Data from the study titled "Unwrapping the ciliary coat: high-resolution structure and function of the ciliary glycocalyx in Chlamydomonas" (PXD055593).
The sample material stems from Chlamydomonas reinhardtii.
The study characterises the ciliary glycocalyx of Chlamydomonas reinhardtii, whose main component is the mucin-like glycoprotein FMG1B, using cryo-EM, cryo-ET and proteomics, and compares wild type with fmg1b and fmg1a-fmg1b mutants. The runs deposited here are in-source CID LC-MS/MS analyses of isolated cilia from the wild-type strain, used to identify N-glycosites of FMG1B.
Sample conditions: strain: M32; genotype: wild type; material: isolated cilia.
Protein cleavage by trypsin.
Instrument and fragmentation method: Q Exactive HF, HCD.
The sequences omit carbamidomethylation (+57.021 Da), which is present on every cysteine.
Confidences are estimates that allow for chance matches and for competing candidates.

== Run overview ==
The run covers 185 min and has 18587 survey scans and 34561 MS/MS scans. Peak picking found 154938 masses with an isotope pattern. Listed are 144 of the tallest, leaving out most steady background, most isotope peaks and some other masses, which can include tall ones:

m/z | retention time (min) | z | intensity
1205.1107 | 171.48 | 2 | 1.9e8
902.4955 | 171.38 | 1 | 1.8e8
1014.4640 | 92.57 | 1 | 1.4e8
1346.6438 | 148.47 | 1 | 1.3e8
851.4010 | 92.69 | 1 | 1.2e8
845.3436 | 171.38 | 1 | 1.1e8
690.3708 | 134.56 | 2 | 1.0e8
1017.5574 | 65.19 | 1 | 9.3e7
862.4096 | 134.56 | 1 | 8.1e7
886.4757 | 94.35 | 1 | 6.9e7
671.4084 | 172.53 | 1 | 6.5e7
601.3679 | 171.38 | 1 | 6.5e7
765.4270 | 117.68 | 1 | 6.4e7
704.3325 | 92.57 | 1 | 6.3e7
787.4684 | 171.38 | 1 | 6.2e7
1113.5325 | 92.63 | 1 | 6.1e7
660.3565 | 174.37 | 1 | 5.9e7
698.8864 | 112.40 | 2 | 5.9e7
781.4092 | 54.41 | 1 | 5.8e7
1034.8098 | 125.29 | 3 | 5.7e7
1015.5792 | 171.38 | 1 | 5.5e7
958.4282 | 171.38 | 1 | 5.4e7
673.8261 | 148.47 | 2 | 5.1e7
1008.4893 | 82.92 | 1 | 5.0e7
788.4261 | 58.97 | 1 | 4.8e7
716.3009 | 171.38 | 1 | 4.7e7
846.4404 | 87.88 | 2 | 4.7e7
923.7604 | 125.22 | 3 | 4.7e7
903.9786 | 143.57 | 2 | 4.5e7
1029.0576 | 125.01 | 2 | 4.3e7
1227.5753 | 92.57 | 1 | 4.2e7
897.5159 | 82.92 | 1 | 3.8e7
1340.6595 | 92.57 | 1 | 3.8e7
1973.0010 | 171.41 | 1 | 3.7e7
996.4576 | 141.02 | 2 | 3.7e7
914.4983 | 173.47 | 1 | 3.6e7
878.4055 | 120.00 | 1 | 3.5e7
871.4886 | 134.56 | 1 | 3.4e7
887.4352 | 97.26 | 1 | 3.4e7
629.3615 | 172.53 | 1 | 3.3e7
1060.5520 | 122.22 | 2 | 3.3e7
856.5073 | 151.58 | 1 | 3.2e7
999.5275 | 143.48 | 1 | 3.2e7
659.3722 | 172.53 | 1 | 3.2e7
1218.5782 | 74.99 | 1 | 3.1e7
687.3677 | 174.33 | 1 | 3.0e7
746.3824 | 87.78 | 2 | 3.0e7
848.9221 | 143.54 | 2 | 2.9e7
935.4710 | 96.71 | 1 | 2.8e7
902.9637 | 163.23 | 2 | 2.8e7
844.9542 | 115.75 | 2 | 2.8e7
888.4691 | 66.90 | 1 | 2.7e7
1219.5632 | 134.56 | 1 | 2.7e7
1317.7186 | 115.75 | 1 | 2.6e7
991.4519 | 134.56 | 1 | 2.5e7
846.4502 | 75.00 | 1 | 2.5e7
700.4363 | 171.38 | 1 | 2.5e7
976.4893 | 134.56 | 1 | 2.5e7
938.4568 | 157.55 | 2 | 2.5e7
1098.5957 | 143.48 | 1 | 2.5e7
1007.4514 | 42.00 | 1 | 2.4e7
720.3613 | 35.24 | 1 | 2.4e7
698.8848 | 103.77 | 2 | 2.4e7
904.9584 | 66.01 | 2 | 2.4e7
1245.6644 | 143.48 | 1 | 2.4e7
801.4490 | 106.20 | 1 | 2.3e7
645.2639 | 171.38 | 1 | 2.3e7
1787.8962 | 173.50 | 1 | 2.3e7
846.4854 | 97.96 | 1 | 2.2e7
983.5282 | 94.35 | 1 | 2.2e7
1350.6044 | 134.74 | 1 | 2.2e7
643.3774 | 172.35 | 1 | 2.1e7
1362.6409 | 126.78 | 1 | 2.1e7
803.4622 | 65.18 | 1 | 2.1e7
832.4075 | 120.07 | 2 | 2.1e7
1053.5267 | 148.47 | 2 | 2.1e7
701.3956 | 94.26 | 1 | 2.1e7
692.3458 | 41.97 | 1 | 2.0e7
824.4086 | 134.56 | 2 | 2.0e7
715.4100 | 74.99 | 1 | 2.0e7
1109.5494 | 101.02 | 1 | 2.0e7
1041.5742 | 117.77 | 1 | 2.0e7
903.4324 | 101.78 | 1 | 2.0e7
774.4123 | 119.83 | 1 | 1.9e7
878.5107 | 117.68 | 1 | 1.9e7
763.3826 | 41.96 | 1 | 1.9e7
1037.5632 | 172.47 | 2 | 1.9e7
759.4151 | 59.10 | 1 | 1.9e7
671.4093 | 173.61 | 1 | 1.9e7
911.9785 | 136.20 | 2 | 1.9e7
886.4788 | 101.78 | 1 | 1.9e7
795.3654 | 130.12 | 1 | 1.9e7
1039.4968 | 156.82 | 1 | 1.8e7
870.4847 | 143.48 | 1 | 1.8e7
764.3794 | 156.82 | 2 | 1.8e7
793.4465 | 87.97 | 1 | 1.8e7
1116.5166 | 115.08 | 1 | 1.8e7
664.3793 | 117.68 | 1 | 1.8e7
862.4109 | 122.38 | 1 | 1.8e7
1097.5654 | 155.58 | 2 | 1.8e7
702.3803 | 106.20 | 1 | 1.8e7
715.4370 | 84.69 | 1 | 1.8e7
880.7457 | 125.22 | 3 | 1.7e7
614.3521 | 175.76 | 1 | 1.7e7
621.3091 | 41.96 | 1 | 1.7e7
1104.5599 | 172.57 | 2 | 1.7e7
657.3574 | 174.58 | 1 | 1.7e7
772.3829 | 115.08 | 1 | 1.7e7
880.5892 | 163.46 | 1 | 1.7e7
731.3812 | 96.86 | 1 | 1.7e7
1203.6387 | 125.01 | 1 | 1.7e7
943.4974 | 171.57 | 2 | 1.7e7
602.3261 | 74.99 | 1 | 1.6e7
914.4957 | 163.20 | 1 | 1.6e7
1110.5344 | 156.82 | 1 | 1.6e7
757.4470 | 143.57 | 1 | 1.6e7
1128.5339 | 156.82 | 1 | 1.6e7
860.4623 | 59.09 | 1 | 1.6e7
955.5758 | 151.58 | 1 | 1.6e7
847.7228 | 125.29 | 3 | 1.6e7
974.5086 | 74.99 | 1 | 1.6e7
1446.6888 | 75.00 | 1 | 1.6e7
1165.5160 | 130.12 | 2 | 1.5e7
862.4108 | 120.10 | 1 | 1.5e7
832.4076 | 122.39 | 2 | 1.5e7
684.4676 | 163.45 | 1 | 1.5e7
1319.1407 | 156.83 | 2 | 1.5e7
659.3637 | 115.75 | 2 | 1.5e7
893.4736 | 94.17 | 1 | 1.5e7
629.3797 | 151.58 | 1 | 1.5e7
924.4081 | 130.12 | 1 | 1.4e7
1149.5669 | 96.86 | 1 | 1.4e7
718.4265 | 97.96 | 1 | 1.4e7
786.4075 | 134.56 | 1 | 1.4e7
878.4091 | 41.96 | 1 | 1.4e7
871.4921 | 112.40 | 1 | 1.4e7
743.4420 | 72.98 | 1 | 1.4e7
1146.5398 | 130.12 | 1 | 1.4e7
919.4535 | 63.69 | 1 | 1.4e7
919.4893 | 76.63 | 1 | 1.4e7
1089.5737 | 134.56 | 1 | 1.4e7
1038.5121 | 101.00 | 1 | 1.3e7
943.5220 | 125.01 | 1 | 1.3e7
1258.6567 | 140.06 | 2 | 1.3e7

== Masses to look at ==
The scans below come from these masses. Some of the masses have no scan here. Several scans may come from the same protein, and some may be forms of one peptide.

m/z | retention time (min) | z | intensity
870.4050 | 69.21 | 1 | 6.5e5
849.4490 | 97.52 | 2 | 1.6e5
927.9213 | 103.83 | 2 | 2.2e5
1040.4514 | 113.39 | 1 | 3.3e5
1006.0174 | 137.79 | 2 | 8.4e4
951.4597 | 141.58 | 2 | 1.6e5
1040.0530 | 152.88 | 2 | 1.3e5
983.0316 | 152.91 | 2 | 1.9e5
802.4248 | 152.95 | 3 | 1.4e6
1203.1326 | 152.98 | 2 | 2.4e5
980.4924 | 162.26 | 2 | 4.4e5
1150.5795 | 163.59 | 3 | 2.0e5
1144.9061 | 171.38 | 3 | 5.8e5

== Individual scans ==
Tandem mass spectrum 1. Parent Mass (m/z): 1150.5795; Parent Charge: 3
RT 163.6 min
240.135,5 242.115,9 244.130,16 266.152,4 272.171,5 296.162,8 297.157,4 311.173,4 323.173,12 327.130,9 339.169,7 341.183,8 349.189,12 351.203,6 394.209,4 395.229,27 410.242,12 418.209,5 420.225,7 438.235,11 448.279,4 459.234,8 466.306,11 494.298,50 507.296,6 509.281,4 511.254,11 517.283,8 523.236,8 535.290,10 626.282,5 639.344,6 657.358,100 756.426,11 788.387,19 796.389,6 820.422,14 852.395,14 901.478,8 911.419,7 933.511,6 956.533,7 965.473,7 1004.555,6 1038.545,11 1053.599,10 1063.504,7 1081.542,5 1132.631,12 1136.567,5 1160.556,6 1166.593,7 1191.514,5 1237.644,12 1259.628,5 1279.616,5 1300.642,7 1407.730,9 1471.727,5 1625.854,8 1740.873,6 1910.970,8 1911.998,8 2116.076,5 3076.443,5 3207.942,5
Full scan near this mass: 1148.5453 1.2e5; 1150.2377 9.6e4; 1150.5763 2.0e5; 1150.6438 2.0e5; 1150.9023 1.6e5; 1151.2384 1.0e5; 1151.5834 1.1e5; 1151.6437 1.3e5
Peaks accounted for: 523.236 y4; 852.395 y7; 965.473 y8; 1471.727 y13; 1300.642 y25++; 244.130 b3; 509.281 b6; 459.234 y4-CH4SO; 901.478 y8-CH4SO; 1038.545 y9-CH4SO; 1237.644 y11-CH4SO; 1625.854 y15-CH4SO; 1740.873 y16-CH4SO; 297.157 b4-H2O; 394.209 b5-H2O
Rank 1: AATAPPPGSVPEGGGLDGLDAFGLAQHISLESM(+15.99)NR via the M+1 peak 60%; alternatively anything else 40%

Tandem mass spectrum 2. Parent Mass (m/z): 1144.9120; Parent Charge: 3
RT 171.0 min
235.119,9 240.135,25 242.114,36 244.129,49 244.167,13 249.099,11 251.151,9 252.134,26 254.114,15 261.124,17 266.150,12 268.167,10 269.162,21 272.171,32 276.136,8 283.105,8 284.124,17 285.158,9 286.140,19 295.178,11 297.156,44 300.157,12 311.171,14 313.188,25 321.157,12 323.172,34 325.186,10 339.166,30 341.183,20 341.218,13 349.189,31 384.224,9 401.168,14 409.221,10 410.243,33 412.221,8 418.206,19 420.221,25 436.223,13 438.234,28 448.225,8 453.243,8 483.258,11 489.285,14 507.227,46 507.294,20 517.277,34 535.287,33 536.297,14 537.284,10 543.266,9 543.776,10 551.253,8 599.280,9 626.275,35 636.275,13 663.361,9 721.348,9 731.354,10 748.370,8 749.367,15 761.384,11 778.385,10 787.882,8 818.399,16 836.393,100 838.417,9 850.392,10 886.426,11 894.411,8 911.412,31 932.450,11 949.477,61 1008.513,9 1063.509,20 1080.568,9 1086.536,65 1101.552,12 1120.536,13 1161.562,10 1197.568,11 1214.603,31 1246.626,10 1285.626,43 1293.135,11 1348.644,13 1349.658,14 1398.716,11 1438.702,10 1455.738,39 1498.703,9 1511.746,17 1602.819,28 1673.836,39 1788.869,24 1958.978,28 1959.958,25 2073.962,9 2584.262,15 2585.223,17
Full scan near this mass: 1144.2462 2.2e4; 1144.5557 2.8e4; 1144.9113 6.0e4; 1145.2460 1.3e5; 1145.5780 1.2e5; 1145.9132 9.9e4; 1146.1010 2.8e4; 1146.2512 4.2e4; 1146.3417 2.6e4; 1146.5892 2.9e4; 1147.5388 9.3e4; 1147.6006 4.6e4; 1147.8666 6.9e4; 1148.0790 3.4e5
Peaks accounted for: 507.227 y4; 636.275 y5; 749.367 y6; 836.393 y7; 949.477 y8; 1086.536 y9; 543.776 y9++; 1214.603 y10; 1285.626 y11; 1398.716 y12; 1455.738 y13; 1602.819 y14; 1673.836 y15; 1788.869 y16; 1958.978 y18; 2073.962 y19; 2584.262 y25; 244.129 b3; 412.221 b5; 1246.626 b15; 731.354 y6-H2O; 818.399 y7-H2O; 932.450 y8-NH3; 1197.568 y10-NH3; 599.280 y10-NH3++; 1438.702 y13-NH3; 886.426 y16-NH3++; 297.156 b4-H2O; 1959.958 b22-H2O; 384.224 a5; 242.114 internal PGS; 251.151 internal HI; 252.134 internal PPG; 266.150 internal APP; 276.136 internal AFG; 284.124 internal PEG; 285.158 internal GGGL; 286.140 internal GLD; 300.157 internal LDA; 313.188 internal LAQ; 339.166 internal PPGS; 341.183 internal ATAP; 349.189 internal PPPG; 401.168 internal DGLD; 438.234 internal PPGSV; 535.287 internal PPPGSV
Rank 1: AATAPPPGSVPEGGGLDGLDAFGLAQHISLESMNR 99%

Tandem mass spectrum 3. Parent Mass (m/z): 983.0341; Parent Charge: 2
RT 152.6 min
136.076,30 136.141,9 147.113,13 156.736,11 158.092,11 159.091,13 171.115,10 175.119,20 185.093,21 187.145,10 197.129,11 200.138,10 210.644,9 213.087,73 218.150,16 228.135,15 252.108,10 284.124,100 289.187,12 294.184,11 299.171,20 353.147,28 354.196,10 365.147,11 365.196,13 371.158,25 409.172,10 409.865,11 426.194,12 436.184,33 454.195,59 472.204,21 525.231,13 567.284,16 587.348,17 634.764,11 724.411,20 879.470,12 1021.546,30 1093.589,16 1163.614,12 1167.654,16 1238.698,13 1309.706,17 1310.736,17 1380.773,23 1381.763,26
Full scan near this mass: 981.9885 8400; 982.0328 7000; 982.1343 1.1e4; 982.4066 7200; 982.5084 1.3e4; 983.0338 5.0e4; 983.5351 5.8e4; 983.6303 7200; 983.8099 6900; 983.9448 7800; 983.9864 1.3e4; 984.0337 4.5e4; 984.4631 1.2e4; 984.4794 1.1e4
Peaks accounted for: 147.113 y1; 218.150 y2; 289.187 y3; 587.348 y6; 724.411 y7; 1167.654 y11; 1238.698 y12; 1309.706 y13; 1380.773 y14; 213.087 b2; 284.124 b3; 371.158 b4; 472.204 b5; 200.138 y2-H2O; 353.147 b4-H2O; 454.195 b5-H2O; 567.284 b6-H2O; 185.093 a2; 228.135 internal NL; 252.108 internal HN; 299.171 internal NLA; 365.196 internal LHN
Rank 1: PDASTIAAATQTLHNLAAAK 99%

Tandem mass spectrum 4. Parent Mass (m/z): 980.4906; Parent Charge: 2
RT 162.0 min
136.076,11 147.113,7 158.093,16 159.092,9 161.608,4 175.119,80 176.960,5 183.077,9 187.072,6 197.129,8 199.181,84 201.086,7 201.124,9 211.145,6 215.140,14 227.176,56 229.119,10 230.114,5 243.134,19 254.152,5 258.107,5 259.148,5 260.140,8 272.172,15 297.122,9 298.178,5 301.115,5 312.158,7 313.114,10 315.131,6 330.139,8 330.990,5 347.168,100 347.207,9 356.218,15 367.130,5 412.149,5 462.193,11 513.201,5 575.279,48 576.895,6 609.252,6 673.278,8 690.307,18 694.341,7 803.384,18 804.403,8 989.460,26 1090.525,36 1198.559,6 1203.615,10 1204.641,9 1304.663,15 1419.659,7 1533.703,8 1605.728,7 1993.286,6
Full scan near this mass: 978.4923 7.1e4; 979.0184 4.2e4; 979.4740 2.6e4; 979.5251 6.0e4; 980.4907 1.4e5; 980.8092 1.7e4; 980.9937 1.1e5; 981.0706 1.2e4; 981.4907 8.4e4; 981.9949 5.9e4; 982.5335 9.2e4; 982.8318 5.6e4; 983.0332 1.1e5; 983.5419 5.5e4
Peaks accounted for: 175.119 y1; 347.168 y3; 462.193 y4; 575.279 y5; 690.307 y6; 803.384 y7; 989.460 y8; 1090.525 y9; 1203.615 y10; 1304.663 y11; 1419.659 y12; 1533.703 y13; 227.176 b2; 356.218 b3; 158.093 y1-NH3; 330.139 y3-NH3; 673.278 y6-NH3; 199.181 a2; 183.077 internal EA-H2O; 197.129 internal TL-H2O; 201.086 internal EA; 201.124 internal LD-CO; 215.140 internal TL; 229.119 internal LD; 243.134 internal LE; 297.122 internal EAN-H2O; 301.115 internal AND; 315.131 internal EAN; 159.092 imm(W)
Rank 1: LLEANDTLTWLDLDGDR 99%

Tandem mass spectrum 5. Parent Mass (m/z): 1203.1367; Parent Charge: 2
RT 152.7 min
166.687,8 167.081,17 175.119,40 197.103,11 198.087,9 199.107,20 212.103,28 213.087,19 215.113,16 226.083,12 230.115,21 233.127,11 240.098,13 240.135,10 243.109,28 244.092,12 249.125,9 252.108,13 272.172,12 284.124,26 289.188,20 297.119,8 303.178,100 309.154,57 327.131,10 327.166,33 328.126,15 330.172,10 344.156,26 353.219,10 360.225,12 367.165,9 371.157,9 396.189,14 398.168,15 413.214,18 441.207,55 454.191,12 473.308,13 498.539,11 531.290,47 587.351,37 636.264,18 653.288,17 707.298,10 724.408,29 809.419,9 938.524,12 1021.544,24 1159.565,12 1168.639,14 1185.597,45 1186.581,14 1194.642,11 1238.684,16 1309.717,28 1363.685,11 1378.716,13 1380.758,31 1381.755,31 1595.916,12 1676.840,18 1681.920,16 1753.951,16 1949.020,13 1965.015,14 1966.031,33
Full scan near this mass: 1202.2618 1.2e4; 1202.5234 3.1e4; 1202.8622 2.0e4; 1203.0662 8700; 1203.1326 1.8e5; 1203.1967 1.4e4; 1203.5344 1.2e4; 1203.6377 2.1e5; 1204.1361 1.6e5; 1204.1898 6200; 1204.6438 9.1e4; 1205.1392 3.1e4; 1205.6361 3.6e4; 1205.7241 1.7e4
Relative to scan 3, this peptide measures about 440.21 Da heavier. Recurring here: scan 3's y3, y6, y7, y12, y13 and y14. Shifted by that mass: scan 3's b2 to 653.288 (b6 here).
Peaks accounted for: 289.188 y3; 360.225 y4; 473.308 y5; 587.351 y6; 724.408 y7; 1238.684 y12; 1309.717 y13; 1380.758 y14; 1681.920 y17; 199.107 b2; 327.166 b3; 441.207 b4; 653.288 b6; 309.154 b3-H2O; 636.264 b6-NH3; 707.298 b7-NH3; 413.214 a4; 284.124 internal PDA; 327.131 internal NPD; 344.156 internal TQN; 371.157 internal PDAS; 398.168 internal NPDA; 1381.755 y14 13C
Rank 1: PTQNPDASTIAAATQTLHNLAAAK 99%

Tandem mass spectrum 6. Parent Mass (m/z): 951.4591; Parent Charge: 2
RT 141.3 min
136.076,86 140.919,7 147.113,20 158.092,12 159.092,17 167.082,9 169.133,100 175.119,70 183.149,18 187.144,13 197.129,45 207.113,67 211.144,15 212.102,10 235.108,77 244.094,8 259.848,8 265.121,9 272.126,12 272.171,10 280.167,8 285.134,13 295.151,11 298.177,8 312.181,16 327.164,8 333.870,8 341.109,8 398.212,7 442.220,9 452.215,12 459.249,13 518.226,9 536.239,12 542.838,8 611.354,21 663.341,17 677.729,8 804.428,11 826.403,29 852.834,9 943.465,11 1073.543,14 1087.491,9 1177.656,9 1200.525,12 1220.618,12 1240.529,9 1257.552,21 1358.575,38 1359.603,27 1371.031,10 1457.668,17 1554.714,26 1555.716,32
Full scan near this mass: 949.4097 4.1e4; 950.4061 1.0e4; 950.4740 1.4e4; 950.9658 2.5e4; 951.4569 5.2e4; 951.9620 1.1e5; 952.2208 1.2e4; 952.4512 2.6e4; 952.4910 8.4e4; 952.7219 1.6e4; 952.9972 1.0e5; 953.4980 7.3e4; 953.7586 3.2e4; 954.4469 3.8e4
Peaks accounted for: 175.119 y1; 312.181 y2; 459.249 y3; 663.341 y5; 826.403 y6; 1200.525 y9; 1257.552 y10; 1358.575 y11; 1457.668 y12; 1554.714 y13; 235.108 b2; 158.092 y1-NH3; 295.151 y2-NH3; 442.220 y3-NH3; 1240.529 y10-NH3; 207.113 a2; 169.133 internal PV-CO; 183.149 internal LP-CO; 197.129 internal PV; 211.144 internal LP; 280.167 internal PVT-H2O; 285.134 internal FH; 298.177 internal PVT; 136.076 imm(Y); 1555.716 y13 13C
Rank 1: YALPVTGNMEYGFFHR 99%

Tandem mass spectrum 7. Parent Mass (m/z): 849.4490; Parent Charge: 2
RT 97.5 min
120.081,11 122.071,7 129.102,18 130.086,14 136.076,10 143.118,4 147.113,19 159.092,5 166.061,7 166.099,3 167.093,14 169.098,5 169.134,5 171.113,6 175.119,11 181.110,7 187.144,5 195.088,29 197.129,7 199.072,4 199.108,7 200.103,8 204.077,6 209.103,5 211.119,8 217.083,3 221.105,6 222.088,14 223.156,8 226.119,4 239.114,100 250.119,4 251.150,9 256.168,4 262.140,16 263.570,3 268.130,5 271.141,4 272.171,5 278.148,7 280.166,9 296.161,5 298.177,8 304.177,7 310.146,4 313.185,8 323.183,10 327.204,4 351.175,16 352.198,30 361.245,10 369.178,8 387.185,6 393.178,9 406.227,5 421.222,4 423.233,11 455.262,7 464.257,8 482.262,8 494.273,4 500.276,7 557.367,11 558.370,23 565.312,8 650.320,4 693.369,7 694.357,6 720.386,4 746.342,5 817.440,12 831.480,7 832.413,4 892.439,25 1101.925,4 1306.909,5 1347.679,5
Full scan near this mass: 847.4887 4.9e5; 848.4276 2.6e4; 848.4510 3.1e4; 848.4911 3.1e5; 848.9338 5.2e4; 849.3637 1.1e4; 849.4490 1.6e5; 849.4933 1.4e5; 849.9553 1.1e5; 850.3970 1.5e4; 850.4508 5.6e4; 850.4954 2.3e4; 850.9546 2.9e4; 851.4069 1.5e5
Peaks accounted for: 147.113 y1; 262.140 y2; 393.178 y3; 892.439 y8; 239.114 b2; 352.198 b3; 423.233 b4; 494.273 b5; 565.312 b6; 693.369 b7; 129.102 y1-H2O; 130.086 y1-NH3; 221.105 b2-H2O; 211.119 a2; 256.168 internal IAA; 271.141 internal AAQ; 313.185 internal AQL; 327.204 internal IAAA; 387.185 internal PTST
Rank 1: THIAAAQLPTSTIMDK 99%

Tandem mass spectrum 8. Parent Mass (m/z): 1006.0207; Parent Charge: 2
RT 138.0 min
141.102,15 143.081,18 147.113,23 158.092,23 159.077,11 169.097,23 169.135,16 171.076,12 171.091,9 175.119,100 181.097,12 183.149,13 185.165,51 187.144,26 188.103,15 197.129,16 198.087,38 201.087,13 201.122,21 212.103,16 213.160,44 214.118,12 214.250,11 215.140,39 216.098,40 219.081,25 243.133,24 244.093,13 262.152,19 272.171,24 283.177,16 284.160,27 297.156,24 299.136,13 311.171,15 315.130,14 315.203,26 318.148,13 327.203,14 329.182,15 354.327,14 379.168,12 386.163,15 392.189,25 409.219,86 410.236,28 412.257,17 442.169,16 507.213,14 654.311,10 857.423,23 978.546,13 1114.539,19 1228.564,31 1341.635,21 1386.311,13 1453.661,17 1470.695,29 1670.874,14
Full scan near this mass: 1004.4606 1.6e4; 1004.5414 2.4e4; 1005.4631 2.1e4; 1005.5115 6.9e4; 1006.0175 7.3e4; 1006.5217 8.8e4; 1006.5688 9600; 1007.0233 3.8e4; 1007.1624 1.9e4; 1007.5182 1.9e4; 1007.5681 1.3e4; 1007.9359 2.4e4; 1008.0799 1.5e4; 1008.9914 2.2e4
Peaks accounted for: 175.119 y1; 262.152 y2; 409.219 y3; 857.423 y7; 1228.564 y10; 1341.635 y11; 1470.695 y12; 213.160 b2; 327.203 b3; 158.092 y1-NH3; 392.189 y3-NH3; 507.213 y4-NH3; 1453.661 y12-NH3; 410.236 b4-H2O; 185.165 a2; 311.171 internal NTL-H2O; 315.130 internal QEG; 329.182 internal NTL
Rank 1: LVNTLELNQEGYIDFSR 99%

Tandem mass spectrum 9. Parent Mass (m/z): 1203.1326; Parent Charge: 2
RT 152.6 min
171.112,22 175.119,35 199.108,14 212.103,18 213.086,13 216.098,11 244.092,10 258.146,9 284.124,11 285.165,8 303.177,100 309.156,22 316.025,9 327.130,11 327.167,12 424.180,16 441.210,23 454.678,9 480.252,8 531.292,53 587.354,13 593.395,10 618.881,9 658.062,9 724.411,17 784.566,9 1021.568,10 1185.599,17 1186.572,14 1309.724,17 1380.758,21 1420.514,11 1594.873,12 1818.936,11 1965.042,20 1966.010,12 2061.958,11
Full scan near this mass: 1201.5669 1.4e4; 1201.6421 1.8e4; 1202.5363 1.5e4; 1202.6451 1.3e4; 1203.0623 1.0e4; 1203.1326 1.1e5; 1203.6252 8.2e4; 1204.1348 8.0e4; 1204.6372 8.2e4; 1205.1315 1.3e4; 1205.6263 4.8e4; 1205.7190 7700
Same precursor as scan 5 and at about the same time. Recurring here: scan 5's b2, b3, b4, y6, y7, y13 and y14.
Peaks accounted for: 587.354 y6; 724.411 y7; 1309.724 y13; 1380.758 y14; 1965.042 y20; 199.108 b2; 327.167 b3; 441.210 b4; 309.156 b3-H2O; 424.180 b4-NH3; 171.112 a2; 284.124 internal PDA; 327.130 internal NPD
Rank 1: PTQNPDASTIAAATQTLHNLAAAK 90%

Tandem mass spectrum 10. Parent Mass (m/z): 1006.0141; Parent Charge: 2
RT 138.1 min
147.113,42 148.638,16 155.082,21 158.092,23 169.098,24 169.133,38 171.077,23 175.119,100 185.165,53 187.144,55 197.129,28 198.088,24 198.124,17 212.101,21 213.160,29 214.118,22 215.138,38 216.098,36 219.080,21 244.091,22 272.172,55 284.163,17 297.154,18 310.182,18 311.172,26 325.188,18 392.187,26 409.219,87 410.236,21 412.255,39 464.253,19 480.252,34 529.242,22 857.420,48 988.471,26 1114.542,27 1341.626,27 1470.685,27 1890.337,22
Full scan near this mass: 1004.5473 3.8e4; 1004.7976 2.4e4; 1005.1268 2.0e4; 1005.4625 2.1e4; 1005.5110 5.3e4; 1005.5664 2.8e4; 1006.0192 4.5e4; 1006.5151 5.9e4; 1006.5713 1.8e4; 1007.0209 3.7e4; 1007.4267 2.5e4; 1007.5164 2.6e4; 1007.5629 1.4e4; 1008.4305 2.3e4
The same precursor as scan 8 and at about the same time. The peaks in common include that scan's b2, y1, y3, y7, y11 and y12.
Peaks accounted for: 175.119 y1; 409.219 y3; 857.420 y7; 1341.626 y11; 1470.685 y12; 213.160 b2; 158.092 y1-NH3; 392.187 y3-NH3; 410.236 b4-H2O; 185.165 a2
Rank 1: LVNTLELNQEGYIDFSR 90%

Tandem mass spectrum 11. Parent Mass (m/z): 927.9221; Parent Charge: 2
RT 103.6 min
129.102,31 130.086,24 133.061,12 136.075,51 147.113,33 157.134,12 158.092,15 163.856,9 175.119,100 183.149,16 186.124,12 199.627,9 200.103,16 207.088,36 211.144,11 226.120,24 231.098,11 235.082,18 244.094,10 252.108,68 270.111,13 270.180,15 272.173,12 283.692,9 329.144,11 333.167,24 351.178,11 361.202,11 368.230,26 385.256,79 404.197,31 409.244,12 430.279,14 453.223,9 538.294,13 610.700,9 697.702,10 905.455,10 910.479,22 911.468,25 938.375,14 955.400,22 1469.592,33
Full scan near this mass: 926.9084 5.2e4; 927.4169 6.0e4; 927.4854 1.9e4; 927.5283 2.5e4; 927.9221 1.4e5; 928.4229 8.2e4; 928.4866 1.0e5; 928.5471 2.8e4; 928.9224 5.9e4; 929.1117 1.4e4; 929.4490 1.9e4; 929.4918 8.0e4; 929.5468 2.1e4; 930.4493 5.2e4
Peaks accounted for: 147.113 y1; 409.244 y3; 538.294 y4; 252.108 b2; 351.178 b3; 955.400 b8; 129.102 y1-H2O; 130.086 y1-NH3; 235.082 b2-NH3; 333.167 b3-H2O; 938.375 b8-NH3; 329.144 internal AQE; 136.075 imm(Y)
Rank 1: HNVCDVTEYAQEYVK 90%

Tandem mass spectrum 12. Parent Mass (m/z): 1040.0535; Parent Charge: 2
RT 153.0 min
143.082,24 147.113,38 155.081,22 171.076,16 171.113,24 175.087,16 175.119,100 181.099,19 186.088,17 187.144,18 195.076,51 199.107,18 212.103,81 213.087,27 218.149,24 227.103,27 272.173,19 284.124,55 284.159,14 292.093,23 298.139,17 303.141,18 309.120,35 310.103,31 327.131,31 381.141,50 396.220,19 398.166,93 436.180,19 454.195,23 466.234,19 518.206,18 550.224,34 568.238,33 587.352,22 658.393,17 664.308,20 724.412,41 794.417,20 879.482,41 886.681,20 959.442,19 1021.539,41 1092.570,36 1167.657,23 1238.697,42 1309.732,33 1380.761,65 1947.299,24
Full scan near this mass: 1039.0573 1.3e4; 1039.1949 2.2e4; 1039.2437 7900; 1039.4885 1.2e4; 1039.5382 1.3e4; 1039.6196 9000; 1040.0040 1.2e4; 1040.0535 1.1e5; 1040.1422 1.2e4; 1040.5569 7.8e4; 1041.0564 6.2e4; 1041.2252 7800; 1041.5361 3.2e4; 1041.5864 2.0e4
Compared with scan 3, this peptide measures about 114.04 Da heavier. Shared peaks include scan 3's y1, y2, y6, y7, y11, y12, y13 and y14. Moved by the same mass: that scan's b2 to 327.131 (b3 here), b3 to 398.166 (b4 here).
Peaks accounted for: 147.113 y1; 218.149 y2; 587.352 y6; 724.412 y7; 1167.657 y11; 1238.697 y12; 1309.732 y13; 1380.761 y14; 212.103 b2; 327.131 b3; 398.166 b4; 195.076 b2-NH3; 309.120 b3-H2O; 310.103 b3-NH3; 381.141 b4-NH3; 568.238 b6-H2O; 143.082 internal AA; 213.087 internal PD; 284.124 internal PDA
Rank 1: NPDASTIAAATQTLHNLAAAK 99%

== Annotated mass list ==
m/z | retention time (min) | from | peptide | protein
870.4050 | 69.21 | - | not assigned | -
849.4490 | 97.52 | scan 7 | THIAAAQLPTSTIMDK | Uncharacterized protein (A0A2K3CQ70)
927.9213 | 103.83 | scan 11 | HNVCDVTEYAQEYVK | fap144
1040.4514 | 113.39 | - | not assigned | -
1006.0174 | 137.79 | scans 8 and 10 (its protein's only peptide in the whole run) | LVNTLELNQEGYIDFSR | EF-hand domain-containing protein (A0A2K3DQ23) (rests on one peptide)
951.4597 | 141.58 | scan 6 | YALPVTGNMEYGFFHR | fap144
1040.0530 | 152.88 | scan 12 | NPDASTIAAATQTLHNLAAAK | fap144
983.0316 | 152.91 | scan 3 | PDASTIAAATQTLHNLAAAK | fap144
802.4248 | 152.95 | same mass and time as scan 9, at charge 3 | PTQNPDASTIAAATQTLHNLAAAK | fap144
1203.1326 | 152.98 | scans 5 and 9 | PTQNPDASTIAAATQTLHNLAAAK | fap144
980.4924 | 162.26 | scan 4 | LLEANDTLTWLDLDGDR | Uncharacterized protein (A0A2K3CQ70)
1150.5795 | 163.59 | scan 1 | AATAPPPGSVPEGGGLDGLDAFGLAQHISLESM(+15.99)NR via the M+1 peak (uncertain) | Uncharacterized protein (A0A2K3CQ70), if the peptide is right
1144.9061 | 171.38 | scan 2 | AATAPPPGSVPEGGGLDGLDAFGLAQHISLESMNR | Uncharacterized protein (A0A2K3CQ70)

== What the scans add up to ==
- Scans 2, 4 and 7: 3 peptides of Uncharacterized protein (CHLRE_17g718750v5, A0A2K3CQ70). These scans cover residues 40-56, 265-299 and 512-527 of its 673 residues. Scan 1 may belong here too.
- Scans 3, 5, 6, 9, 11 and 12: 5 peptides of Flagellar associated protein (fap144, A8JG37). These scans cover residues 54-77, 87-102 and 116-130 of its 144 residues.